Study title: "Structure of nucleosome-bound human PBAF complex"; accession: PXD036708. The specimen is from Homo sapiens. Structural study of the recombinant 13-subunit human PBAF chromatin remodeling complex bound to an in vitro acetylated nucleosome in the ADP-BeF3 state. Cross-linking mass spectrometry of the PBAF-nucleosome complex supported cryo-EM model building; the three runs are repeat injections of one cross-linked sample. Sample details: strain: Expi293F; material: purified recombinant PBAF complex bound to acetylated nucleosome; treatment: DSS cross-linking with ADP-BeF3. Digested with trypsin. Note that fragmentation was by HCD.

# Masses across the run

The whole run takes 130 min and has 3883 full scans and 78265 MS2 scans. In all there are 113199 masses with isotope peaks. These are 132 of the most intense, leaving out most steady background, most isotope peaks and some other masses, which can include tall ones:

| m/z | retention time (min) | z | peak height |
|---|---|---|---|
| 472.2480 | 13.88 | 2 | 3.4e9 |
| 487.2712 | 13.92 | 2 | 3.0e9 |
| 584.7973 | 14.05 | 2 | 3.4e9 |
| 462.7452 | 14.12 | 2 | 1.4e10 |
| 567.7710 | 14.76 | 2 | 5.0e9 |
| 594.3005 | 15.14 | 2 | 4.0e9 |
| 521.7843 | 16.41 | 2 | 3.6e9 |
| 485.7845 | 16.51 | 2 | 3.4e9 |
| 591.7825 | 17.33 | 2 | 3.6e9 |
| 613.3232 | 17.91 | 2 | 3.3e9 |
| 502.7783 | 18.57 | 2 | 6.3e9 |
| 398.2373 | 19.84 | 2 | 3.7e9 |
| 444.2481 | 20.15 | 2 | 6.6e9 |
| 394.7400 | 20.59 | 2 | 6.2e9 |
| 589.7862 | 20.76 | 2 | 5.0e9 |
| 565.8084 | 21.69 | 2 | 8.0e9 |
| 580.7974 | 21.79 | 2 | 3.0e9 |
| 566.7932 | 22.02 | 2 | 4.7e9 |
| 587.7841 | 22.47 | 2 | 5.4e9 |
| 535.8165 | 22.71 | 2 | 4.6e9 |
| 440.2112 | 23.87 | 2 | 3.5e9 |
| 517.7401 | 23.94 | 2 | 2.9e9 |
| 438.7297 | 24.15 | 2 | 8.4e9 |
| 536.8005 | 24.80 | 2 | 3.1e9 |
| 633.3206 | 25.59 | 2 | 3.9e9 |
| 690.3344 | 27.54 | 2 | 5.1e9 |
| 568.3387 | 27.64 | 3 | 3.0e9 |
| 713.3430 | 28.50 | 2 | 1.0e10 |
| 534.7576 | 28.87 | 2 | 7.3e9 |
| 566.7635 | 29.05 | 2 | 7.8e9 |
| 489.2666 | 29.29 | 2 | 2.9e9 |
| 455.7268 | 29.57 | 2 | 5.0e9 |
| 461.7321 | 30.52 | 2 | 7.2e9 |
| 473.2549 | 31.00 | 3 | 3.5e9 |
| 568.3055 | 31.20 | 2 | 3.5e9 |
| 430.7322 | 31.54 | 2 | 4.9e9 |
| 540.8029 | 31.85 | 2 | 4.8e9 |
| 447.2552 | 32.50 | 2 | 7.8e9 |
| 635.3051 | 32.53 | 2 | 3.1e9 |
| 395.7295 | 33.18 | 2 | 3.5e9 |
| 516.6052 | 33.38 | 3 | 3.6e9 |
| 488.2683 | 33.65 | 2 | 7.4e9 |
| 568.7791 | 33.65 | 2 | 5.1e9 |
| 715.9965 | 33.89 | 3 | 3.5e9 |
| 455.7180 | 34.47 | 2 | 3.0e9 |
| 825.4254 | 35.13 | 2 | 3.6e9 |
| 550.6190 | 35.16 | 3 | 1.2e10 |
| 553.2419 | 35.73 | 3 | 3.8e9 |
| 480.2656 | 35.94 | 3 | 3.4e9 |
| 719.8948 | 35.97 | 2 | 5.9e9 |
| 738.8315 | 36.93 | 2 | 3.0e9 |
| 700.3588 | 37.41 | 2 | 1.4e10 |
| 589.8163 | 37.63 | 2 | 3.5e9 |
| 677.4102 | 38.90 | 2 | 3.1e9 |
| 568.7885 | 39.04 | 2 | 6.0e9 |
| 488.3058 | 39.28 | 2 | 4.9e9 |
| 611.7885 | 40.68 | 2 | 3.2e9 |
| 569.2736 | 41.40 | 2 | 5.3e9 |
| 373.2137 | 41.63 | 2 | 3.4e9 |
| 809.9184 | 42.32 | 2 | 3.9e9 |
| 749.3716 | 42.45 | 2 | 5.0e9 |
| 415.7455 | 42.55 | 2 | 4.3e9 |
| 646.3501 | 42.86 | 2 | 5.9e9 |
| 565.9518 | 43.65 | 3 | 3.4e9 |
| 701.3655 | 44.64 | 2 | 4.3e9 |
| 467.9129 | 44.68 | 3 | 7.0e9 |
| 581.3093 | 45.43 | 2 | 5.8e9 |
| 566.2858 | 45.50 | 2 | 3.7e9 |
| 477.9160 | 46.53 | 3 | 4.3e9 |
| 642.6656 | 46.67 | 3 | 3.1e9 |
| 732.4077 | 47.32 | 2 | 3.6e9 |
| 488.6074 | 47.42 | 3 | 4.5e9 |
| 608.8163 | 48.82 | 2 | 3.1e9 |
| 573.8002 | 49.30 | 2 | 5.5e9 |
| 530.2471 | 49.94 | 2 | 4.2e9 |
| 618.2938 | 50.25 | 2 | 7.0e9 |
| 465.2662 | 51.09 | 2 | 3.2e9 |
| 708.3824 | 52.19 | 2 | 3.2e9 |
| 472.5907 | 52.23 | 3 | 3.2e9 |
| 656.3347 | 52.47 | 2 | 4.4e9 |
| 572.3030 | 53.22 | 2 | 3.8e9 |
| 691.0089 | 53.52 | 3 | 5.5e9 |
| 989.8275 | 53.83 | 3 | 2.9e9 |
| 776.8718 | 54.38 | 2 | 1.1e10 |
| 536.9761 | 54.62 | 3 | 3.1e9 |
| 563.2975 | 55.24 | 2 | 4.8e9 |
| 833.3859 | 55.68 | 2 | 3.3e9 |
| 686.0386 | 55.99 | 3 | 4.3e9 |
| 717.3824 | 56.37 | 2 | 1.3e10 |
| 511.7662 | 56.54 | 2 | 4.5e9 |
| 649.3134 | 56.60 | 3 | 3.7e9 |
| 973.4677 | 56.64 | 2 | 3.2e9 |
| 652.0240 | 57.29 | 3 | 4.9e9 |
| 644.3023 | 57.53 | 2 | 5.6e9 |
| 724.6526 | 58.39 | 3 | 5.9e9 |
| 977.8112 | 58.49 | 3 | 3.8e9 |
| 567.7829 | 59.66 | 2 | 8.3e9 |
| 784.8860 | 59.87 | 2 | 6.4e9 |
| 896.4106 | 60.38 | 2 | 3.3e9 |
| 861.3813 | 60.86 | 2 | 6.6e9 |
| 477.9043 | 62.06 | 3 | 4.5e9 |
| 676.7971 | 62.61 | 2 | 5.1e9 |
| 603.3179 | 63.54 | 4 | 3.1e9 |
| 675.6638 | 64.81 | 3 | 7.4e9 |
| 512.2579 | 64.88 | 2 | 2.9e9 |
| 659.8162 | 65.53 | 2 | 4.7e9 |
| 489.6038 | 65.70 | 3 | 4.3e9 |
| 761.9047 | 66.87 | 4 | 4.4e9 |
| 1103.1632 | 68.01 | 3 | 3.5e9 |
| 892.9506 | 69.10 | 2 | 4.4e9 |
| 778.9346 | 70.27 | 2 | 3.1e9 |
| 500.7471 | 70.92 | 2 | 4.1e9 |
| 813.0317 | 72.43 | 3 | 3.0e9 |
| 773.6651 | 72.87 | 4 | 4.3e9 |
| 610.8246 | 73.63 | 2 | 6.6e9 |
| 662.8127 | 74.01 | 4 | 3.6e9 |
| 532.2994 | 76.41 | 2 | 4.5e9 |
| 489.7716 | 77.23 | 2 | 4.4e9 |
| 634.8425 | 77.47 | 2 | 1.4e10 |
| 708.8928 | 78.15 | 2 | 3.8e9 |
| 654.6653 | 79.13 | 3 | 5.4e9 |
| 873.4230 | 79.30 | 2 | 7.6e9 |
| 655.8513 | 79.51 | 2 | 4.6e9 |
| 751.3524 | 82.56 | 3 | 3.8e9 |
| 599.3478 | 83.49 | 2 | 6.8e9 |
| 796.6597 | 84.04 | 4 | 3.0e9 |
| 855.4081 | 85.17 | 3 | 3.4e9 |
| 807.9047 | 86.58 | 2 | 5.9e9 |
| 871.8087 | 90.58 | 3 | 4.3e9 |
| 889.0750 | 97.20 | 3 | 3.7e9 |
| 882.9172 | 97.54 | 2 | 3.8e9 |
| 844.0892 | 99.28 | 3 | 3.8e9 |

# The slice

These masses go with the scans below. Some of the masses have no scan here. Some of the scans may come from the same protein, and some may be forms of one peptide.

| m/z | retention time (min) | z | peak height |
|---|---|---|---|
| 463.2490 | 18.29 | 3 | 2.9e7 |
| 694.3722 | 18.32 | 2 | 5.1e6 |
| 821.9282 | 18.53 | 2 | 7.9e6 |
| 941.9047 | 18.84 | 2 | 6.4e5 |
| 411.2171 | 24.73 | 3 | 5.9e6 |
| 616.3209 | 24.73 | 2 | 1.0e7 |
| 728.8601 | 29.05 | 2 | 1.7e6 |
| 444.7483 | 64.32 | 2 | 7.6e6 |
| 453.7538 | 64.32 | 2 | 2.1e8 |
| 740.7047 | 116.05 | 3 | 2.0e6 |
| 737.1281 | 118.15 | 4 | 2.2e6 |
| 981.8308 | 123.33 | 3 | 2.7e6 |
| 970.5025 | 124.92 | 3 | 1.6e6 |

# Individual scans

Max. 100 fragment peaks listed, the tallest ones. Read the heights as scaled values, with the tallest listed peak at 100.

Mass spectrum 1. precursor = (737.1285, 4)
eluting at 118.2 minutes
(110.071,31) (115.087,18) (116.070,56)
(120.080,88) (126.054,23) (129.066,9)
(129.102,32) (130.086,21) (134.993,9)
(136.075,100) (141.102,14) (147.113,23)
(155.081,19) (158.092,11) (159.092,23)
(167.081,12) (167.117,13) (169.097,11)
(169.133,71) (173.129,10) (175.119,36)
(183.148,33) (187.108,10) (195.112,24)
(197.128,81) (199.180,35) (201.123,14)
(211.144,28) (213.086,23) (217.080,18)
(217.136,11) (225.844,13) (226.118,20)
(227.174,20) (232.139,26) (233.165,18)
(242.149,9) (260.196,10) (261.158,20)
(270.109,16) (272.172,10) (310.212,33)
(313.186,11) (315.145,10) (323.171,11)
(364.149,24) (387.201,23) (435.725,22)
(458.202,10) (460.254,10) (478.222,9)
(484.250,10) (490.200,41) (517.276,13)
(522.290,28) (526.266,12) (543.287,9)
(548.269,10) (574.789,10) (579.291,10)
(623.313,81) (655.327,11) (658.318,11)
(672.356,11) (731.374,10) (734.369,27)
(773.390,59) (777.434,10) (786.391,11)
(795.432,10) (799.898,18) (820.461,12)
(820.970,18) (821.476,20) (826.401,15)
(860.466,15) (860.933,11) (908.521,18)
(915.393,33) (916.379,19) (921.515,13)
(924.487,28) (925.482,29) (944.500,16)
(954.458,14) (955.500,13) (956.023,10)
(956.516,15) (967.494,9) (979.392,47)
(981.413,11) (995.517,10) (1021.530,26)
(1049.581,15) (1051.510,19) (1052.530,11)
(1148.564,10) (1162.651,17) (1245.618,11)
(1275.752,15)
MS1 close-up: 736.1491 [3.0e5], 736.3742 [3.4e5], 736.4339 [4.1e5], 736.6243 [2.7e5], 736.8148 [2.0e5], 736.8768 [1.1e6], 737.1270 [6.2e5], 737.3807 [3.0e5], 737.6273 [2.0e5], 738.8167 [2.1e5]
Annotated peaks: y1-NH3 at 158.092, y1 at 175.119, a2 at 199.180, b2 at 227.174, y2 at 232.139, y8-CH4SO++ at 458.202, y8++ at 490.200, y5-CH4SO at 543.287, b9 at 795.432, b10 at 908.521, y8-CH4SO at 915.393, y8 at 979.392
Candidate: LIAGPAANSLPPIVDPDPLIPC[Carbamidomethyl]DLM[Oxidation]DGR at M+2 (confidence 60%)

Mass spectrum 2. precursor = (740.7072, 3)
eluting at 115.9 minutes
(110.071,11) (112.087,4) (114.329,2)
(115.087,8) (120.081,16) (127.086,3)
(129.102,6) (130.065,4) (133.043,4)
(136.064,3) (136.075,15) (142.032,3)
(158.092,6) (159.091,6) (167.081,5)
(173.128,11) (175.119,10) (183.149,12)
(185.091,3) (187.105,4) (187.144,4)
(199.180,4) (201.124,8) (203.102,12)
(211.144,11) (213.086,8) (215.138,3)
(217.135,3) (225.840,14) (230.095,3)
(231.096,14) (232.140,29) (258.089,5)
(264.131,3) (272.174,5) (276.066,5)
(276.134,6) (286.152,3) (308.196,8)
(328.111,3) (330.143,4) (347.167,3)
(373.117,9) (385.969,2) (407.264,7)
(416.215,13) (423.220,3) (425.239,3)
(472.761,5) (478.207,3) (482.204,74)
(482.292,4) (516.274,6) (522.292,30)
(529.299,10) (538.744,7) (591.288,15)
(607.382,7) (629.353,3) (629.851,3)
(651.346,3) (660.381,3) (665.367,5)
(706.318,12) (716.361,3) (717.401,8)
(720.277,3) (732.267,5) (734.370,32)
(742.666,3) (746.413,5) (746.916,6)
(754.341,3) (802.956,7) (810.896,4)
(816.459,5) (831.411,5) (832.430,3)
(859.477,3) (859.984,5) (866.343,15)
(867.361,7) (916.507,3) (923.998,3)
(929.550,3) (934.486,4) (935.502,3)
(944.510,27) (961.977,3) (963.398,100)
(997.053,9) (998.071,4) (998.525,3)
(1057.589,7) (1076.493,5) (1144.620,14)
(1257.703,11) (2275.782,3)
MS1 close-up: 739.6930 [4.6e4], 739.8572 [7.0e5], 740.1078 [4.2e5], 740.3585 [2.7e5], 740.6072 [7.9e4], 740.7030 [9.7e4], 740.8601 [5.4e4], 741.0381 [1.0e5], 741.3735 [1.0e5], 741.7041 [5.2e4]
Annotated peaks: immonium R-NH3 at 112.087, immonium C(cam) at 133.043, y1-NH3 at 158.092, a2 at 173.128, y1 at 175.119, int(LP-CO) at 183.149, int(DP-CO) at 185.091, b2 at 201.124, int(LP) at 211.144, int(DP) at 213.086, int(PC[Carbamidomethyl]-CO) at 230.095, y4-NH3++ at 231.096, y2 at 232.140, int(PC[Carbamidomethyl]) at 258.089, int(C[Carbamidomethyl]D) at 276.066, int(LPP) at 308.196, int(DPD) at 328.111, y3-NH3 at 330.143, y3 at 347.167, int(PC[Carbamidomethyl]D) at 373.117, int(PPIV) at 407.264, int(PDPL) at 423.220, int(PIVD) at 425.239, y4 at 478.207, y8++ at 482.204, int(PPIVD) at 522.292, y9++ at 538.744, y5 at 591.288, b6 at 607.382, y6 at 706.318, int(PC[Carbamidomethyl]DLMD) at 732.267, y7 at 866.343, b9 at 934.486, y17++ at 961.977, y8 at 963.398, y9 at 1076.493, b11 at 1144.620, b12 at 1257.703
Candidate: SLPPIVDPDPLIPC[Carbamidomethyl]DLMDGR (confidence 90%)

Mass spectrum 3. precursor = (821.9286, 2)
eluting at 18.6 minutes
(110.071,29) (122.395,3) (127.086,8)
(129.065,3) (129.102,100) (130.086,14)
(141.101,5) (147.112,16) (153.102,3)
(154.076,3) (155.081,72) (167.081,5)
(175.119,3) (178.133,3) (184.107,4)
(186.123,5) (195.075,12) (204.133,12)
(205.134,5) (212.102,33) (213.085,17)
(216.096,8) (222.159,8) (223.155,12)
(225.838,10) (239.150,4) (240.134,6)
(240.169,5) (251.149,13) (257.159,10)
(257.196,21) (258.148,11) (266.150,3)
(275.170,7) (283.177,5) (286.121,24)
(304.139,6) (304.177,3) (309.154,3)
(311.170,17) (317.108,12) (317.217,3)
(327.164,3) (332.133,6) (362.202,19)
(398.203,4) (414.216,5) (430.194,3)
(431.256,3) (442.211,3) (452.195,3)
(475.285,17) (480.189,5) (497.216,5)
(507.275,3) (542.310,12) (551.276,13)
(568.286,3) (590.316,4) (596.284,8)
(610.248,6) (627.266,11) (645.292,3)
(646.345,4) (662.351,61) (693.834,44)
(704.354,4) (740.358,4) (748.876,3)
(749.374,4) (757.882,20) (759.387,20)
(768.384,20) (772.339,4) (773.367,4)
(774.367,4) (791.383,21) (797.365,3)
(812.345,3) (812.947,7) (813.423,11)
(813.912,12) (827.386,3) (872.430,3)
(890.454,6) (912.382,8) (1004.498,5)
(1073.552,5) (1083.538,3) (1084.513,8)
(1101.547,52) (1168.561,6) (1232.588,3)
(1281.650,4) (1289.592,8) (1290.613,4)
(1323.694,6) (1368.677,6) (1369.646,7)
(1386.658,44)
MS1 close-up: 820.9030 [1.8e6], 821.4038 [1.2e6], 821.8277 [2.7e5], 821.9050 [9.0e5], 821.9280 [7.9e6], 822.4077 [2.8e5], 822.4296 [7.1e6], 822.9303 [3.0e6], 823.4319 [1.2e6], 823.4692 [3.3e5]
Annotated peaks: y1-H2O at 129.102, y1-NH3 at 130.086, y1 at 147.112, b2-NH3 at 240.169, y2-H2O at 257.159, b2 at 257.196, y2 at 275.170, int(KPG) at 283.177, int(PGM) at 286.121, int(PNV) at 311.170, int(SND) at 317.108, y3 at 362.202, int(PNVS) at 398.203, int(KPGM) at 414.216, int(SNDL) at 430.194, int(MPNV) at 442.211, y4 at 475.285, int(PGMPN) at 497.216, b5 at 542.310, y10++ at 551.276, y5 at 590.316, int(PGMPNV) at 596.284, int(PNVSND) at 627.266, y13++ at 693.834, y6 at 704.354, b14-NH3++ at 740.358, b14++ at 748.876, y14-NH3++ at 749.374, y14++ at 757.882, y7 at 791.383, prec-NH3++ at 813.423, y8 at 890.454, y9 at 1004.498, y10-H2O at 1083.538, y10-NH3 at 1084.513, y10 at 1101.547, y11 at 1232.588, b12 at 1281.650, b13 at 1368.677, y13-NH3 at 1369.646, y13 at 1386.658
Candidate: KKPGMPNVSNDLSQK (confidence 99%)

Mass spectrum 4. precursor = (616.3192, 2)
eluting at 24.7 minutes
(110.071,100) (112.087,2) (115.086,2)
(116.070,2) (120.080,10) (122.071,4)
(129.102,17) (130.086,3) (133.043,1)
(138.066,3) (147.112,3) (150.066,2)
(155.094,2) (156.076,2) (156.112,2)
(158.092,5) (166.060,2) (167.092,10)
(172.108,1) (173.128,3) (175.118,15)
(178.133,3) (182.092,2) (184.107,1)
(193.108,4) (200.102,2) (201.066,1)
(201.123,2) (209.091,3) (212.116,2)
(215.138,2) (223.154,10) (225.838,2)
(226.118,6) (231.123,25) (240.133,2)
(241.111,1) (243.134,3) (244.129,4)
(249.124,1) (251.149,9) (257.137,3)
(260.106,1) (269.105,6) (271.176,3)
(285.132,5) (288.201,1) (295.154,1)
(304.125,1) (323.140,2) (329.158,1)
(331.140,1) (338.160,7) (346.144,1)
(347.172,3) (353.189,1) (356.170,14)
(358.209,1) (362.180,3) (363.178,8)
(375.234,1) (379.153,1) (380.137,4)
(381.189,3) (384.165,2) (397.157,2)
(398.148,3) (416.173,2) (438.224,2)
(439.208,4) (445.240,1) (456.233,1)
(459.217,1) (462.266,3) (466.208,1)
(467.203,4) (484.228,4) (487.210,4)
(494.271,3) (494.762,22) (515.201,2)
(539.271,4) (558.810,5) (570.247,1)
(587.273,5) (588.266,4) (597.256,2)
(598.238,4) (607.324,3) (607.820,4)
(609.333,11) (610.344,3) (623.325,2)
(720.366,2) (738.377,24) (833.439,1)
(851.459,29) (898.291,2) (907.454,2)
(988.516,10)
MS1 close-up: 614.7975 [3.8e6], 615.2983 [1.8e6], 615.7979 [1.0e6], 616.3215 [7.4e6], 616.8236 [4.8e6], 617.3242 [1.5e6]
Annotated peaks: immonium H at 110.071, immonium R-NH3 at 112.087, immonium F at 120.080, y1-NH3 at 158.092, int(SL-CO) at 173.128, y1 at 175.118, int(SL) at 201.123, int(LE-CO) at 215.138, int(HL-CO) at 223.154, b2-H2O at 226.118, int(LE) at 243.134, b2 at 244.129, int(HL) at 251.149, y2-NH3 at 271.176, y2 at 288.201, a3 at 353.189, y3-NH3 at 358.209, b3-H2O at 363.178, y3 at 375.234, b3 at 381.189, y4-NH3 at 445.240, y4 at 462.266, b4 at 494.271, y8++ at 494.762, y9++ at 558.810, prec-H2O++ at 607.324, prec-H2O++ isotope at 607.820, y5 at 609.333, y6-H2O at 720.366, y6 at 738.377, y7 at 851.459, y8 at 988.516
Candidate: DKHLEFSSLR (confidence 99%)

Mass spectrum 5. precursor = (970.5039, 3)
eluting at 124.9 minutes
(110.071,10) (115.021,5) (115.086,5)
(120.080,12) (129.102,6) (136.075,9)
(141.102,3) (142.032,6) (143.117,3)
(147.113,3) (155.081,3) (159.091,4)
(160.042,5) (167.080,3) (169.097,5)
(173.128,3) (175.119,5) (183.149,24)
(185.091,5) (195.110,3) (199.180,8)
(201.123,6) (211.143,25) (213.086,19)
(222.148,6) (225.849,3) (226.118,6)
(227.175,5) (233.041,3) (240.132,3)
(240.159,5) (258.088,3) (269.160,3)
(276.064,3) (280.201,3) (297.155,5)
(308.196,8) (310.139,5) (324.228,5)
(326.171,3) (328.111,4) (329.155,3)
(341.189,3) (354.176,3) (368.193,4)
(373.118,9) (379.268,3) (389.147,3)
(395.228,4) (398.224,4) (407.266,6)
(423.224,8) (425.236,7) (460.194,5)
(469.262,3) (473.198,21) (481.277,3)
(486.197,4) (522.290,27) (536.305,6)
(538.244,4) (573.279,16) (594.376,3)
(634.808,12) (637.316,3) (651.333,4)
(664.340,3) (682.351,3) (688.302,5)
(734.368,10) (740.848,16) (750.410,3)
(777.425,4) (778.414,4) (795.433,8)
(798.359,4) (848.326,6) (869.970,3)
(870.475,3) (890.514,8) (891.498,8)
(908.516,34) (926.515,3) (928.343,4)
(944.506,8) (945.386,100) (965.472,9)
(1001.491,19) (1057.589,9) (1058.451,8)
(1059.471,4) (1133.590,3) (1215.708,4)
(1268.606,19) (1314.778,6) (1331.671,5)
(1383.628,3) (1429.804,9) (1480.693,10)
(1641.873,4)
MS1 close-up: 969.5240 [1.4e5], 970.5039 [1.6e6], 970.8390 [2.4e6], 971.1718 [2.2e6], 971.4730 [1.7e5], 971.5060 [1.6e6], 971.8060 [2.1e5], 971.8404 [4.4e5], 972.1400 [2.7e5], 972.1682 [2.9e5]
Annotated peaks: int(PA-CO) at 141.102, int(GP) at 155.081, int(PA) at 169.097, int(SL-CO) at 173.128, y1 at 175.119, int(LP-CO) at 183.149, int(DP-CO) at 185.091, int(PP) at 195.110, a2 at 199.180, int(SL) at 201.123, int(LP) at 211.143, int(DP) at 213.086, int(AGP) at 226.118, b2 at 227.175, int(PAA) at 240.132, int(PC[Carbamidomethyl]) at 258.088, int(C[Carbamidomethyl]D) at 276.064, b3-H2O at 280.201, int(AGPA) at 297.155, int(LPP) at 308.196, int(PDP) at 310.139, int(PLI) at 324.228, int(DPL) at 326.171, int(DPD) at 328.111, y3 at 329.155, int(PAAN) at 354.176, int(PC[Carbamidomethyl]D) at 373.118, int(C[Carbamidomethyl]DL) at 389.147, int(SLPP) at 395.228, int(PPIV) at 407.266, int(PDPL) at 423.224, int(PIVD) at 425.236, y4 at 460.194, y8++ at 473.198, int(IPC[Carbamidomethyl]D) at 486.197, int(PPIVD) at 522.290, int(PDPLI) at 536.305, y5 at 573.279, y11++ at 634.808, int(PIVDPD) at 637.316, y6 at 688.302, y13++ at 740.848, b9-H2O at 777.425, b9-NH3 at 778.414, b9 at 795.433, y14++ at 798.359, y7 at 848.326, b10-H2O at 890.514, b10-NH3 at 891.498, b10 at 908.516, y8 at 945.386, y18++ at 1001.491, b13 at 1215.708, y11 at 1268.606, b14 at 1314.778, y12 at 1383.628, b15 at 1429.804, y13 at 1480.693, b17 at 1641.873
Candidate: LIAGPAANSLPPIVDPDPLIPC[Carbamidomethyl]DLMD[Dehydrated]GR (confidence 85%)

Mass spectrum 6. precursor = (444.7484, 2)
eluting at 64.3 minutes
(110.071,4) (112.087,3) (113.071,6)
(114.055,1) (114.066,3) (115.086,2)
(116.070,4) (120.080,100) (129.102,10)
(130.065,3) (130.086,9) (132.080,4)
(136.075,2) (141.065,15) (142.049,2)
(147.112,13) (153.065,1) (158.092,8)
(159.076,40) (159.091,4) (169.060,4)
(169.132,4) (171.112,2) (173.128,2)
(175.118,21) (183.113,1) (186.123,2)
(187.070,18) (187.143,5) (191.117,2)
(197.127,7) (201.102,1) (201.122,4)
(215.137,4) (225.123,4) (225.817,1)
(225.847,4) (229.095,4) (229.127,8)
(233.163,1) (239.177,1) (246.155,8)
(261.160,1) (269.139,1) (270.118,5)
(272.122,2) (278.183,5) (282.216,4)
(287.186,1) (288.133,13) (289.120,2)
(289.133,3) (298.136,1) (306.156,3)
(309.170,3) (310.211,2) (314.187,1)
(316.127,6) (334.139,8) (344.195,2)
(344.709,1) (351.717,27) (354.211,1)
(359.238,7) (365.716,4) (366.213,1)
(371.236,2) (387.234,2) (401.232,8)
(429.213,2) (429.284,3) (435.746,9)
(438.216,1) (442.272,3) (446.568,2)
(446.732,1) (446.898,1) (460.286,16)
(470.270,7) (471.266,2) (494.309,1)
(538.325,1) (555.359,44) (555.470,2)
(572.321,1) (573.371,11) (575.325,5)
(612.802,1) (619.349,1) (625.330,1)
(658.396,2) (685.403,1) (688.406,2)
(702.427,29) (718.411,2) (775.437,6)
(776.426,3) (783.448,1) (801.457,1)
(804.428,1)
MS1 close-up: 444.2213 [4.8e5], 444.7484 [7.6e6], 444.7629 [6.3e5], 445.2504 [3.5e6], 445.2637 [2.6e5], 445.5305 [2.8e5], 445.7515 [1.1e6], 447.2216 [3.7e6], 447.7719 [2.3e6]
Annotated peaks: none
Candidate: no peptide assigned

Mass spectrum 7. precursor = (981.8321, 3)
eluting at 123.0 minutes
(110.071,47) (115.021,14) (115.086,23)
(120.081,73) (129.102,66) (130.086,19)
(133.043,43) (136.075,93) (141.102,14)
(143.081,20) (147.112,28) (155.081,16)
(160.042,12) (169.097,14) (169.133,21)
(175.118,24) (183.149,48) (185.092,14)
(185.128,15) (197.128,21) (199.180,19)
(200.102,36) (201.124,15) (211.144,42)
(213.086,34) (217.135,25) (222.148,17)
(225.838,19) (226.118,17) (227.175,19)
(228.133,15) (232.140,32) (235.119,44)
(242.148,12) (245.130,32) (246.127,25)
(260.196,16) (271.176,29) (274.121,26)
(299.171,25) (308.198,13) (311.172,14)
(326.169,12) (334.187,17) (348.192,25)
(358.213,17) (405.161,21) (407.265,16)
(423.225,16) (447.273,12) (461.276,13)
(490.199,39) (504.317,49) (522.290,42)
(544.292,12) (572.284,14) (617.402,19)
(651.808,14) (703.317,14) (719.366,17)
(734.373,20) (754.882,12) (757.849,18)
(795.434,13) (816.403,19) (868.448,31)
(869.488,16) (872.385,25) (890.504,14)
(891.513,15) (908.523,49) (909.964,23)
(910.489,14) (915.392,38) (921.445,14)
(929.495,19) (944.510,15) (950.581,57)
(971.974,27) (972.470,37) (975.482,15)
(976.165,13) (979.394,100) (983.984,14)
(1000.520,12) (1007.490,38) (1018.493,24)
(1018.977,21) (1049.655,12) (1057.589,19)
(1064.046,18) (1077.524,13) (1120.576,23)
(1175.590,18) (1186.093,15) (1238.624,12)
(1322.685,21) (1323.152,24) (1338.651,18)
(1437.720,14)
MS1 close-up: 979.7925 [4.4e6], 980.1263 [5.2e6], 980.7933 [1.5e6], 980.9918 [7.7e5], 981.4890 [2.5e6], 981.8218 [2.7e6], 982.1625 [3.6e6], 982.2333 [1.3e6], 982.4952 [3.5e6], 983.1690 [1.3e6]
Compared with scan 5, this peptide measures about 33.98 Da heavier. The peaks in common include scan 5's b2, b9, b10 and y1. Shifted by that mass, divided by the ion's charge: that scan's y8++ to 490.199, y11++ to 651.808, y13++ to 757.849, y18++ to 1018.493.
Annotated peaks: immonium C(cam) at 133.043, y1 at 175.118, a2 at 199.180, b2 at 227.175, y2 at 232.140, y8++ at 490.199, y11++ at 651.808, y13++ at 757.849, b9 at 795.434, b10-H2O at 890.504, b10-H2O isotope at 891.513, b10 at 908.523, y8-CH4SO at 915.392, y16++ at 921.445, prec-NH3+++ at 976.165, y8 at 979.394, y18++ at 1018.493, y11-CH4SO at 1238.624
Candidate: LIAGPAANSLPPIVDPDPLIPC[Carbamidomethyl]DLM[Oxidation]DGR (confidence 90%)

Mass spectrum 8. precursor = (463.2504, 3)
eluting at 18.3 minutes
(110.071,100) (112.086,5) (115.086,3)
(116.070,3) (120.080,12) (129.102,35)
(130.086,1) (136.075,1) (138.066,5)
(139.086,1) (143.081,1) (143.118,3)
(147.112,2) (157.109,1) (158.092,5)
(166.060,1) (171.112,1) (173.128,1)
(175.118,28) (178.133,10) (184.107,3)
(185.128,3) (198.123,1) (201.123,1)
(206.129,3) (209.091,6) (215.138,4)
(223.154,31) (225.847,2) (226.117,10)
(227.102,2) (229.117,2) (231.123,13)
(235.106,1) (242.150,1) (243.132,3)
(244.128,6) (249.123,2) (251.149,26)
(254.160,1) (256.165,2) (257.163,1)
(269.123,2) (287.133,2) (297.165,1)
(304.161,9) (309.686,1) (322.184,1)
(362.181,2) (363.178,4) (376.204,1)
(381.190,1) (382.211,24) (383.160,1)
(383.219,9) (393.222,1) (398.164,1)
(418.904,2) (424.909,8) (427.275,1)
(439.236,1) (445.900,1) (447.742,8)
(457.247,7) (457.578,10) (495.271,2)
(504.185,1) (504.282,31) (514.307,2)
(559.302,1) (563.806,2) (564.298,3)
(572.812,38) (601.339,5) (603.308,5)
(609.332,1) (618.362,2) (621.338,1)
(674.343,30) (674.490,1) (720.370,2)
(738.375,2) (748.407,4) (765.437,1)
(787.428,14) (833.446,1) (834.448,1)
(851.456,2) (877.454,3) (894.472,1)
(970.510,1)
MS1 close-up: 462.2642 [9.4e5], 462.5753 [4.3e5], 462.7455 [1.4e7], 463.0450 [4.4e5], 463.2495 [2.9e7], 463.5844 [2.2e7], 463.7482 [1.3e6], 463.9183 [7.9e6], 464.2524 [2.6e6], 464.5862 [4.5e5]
Against scan 4, this peptide measures about 156.11 Da heavier. Recurring here: scan 4's b2, b3 and y1. Moved by the same mass, divided by the ion's charge: scan 4's y4 to 618.362 (y5 here), y5 to 765.437 (y6 here), y6 to 894.472 (y7 here), y8++ to 572.812 (y9++ here).
Annotated peaks: immonium H at 110.071, immonium R-NH3 at 112.086, immonium F at 120.080, y1-H2O at 157.109, y1-NH3 at 158.092, int(SL-CO) at 173.128, y1 at 175.118, int(SL) at 201.123, int(LE-CO) at 215.138, b2-H2O at 226.117, b2-NH3 at 227.102, int(FS) at 235.106, int(LE) at 243.132, b2 at 244.128, y4-H2O++ at 257.163, y5++ at 309.686, b3-H2O at 363.178, b3 at 381.190, y9+++ at 382.211, y6++ at 383.219, y10+++ at 424.909, y3-NH3 at 427.275, y7++ at 447.742, prec-H2O+++ at 457.247, prec-NH3+++ at 457.578, y8++ at 504.282, y4-NH3 at 514.307, y9-H2O++ at 563.806, y9-NH3++ at 564.298, y9++ at 572.812, y5-NH3 at 601.339, y5 at 618.362, y6-NH3 at 748.407, y6 at 765.437, y7-NH3 at 877.454, y7 at 894.472
Candidate: DKHLEFSSLRR (confidence 99%)
Likely co-fragmented peptide: HLAAVEER/2 at m/z 462.75, with b2 at 251.149, y2 at 304.161, b3 at 322.184, b4 at 393.222, y5 at 603.308, y6 at 674.343, y7 at 787.428

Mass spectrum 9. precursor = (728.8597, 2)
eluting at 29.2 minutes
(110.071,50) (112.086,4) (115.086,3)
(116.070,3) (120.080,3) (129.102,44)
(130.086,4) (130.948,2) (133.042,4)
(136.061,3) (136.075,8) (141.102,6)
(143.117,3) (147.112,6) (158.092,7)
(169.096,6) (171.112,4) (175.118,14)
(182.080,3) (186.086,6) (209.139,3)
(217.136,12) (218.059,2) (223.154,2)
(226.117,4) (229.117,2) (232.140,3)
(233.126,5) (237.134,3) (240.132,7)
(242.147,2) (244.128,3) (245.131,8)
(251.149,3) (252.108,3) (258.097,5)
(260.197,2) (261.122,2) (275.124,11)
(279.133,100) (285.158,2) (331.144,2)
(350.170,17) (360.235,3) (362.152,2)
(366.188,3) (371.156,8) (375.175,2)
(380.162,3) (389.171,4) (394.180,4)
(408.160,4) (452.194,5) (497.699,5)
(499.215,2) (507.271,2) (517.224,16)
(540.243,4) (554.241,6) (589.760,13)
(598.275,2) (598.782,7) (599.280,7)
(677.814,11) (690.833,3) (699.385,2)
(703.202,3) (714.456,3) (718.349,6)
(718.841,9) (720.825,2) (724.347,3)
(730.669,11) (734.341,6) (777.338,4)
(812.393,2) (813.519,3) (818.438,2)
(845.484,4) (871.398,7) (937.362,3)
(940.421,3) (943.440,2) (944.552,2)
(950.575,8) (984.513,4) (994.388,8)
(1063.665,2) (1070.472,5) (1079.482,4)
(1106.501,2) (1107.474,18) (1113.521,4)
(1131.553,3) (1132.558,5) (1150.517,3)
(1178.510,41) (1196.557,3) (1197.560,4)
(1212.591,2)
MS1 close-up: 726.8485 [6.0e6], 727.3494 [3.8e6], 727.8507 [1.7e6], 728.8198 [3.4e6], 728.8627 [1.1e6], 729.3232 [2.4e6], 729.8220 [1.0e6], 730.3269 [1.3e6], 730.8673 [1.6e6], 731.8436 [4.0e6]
Annotated peaks: none
Candidate: unknown

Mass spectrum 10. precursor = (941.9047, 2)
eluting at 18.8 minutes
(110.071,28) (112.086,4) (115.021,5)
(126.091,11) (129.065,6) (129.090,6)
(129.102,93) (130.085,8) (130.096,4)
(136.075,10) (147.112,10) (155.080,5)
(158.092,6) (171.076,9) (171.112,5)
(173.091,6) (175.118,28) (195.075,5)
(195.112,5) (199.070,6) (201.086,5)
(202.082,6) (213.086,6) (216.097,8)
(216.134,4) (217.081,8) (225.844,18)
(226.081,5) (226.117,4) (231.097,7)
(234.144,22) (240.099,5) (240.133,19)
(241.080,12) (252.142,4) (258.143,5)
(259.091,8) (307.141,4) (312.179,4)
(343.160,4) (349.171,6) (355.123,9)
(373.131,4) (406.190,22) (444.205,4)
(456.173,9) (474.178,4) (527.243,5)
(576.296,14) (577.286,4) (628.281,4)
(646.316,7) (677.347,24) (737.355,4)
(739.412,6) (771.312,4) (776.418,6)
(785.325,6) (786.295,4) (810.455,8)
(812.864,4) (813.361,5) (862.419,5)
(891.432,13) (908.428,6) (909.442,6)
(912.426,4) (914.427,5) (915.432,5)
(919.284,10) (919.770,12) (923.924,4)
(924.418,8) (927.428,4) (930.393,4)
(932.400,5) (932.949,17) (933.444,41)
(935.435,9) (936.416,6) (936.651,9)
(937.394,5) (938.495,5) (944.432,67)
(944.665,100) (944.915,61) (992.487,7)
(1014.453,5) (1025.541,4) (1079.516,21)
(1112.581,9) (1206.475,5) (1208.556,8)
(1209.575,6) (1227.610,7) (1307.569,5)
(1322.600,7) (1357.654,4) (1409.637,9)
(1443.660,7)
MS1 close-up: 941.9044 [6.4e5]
Annotated peaks: immonium K(ac)-NH3 at 126.091, y1-H2O at 129.102, y1-NH3 at 130.085, y1 at 147.112, y2-H2O at 216.134, a2 at 231.097, y2 at 234.144, b2-H2O at 241.080, b2 at 259.091, int(K[Acetyl]GD) at 343.160, y3 at 349.171, b3-H2O at 355.123, b3 at 373.131, y4 at 406.190, int(TK[Acetyl]GD) at 444.205, b4-H2O at 456.173, b4 at 474.178, y5 at 576.296, y6 at 677.347, y7 at 776.418, b7-H2O at 786.295, y15++ at 812.864, y15++ isotope at 813.361, y8 at 891.432, y9 at 992.487, y10 at 1079.516, b11 at 1206.475, y11 at 1208.556, y12 at 1322.600, y13 at 1409.637
Candidate: EENTSNESTDVTK[Acetyl]GDSK (confidence 90%)

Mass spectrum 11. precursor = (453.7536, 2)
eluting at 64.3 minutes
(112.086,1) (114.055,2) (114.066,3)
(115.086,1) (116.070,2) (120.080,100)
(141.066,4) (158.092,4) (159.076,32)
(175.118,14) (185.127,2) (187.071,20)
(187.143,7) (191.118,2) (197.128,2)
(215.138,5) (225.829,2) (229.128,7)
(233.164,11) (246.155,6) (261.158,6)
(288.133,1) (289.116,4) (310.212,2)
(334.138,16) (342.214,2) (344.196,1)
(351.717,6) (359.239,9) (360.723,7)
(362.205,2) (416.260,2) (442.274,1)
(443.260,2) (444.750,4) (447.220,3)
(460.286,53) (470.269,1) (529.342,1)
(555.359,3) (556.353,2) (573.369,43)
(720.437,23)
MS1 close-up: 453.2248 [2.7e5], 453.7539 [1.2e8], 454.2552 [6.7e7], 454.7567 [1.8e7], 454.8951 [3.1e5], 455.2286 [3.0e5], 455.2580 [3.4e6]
Annotated peaks: immonium R-NH3 at 112.086, immonium F at 120.080, y1-NH3 at 158.092, a2 at 159.076, y1 at 175.118, int(LA) at 185.127, b2 at 187.071, int(LT-CO) at 187.143, int(LT-H2O) at 197.128, int(LT) at 215.138, y2-NH3 at 229.128, int(FL-CO) at 233.164, y2 at 246.155, int(FL) at 261.158, b3 at 334.138, y3-NH3 at 342.214, int(FLT-H2O) at 344.196, y6-H2O++ at 351.717, y3 at 359.239, y6++ at 360.723, int(FLT) at 362.205, y4-H2O at 442.274, y4-NH3 at 443.260, prec-H2O++ at 444.750, b4 at 447.220, y4 at 460.286, y5-H2O at 555.359, y5 at 573.369, y6 at 720.437
Candidate: DAFLTLAR (confidence 99%)

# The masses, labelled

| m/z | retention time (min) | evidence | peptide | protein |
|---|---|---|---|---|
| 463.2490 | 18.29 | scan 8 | DKHLEFSSLRR | EP300 |
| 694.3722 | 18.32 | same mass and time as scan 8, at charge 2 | DKHLEFSSLRR | EP300 |
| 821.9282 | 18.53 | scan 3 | KKPGMPNVSNDLSQK | EP300 |
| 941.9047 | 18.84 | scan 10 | EENTSNESTDVTK[Acetyl]GDSK | EP300 |
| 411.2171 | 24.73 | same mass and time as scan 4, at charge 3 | DKHLEFSSLR | EP300 |
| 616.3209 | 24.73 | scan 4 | DKHLEFSSLR | EP300 |
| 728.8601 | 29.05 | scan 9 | no label | - |
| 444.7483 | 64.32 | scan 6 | no label | - |
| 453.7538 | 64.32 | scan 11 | DAFLTLAR | EP300 (or a close relative) |
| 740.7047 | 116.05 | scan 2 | SLPPIVDPDPLIPC[Carbamidomethyl]DLMDGR | EP300 |
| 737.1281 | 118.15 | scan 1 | LIAGPAANSLPPIVDPDPLIPC[Carbamidomethyl]DLM[Oxidation]DGR at M+2 (uncertain) | EP300, if the peptide is right |
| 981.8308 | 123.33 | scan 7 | LIAGPAANSLPPIVDPDPLIPC[Carbamidomethyl]DLM[Oxidation]DGR | EP300 |
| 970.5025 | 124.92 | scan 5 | LIAGPAANSLPPIVDPDPLIPC[Carbamidomethyl]DLMD[Dehydrated]GR | EP300 |

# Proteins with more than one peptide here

- Scans 2, 3, 4, 5, 7, 8, 10 and 11: 7 peptides of Histone acetyltransferase p300 (EP300, Q09472). These scans cover residues 1530-1546, 1569-1583 and 1600-1646 of its 2414 residues. 1 of the peptides could also come from a close relative. Scan 1 may belong here too.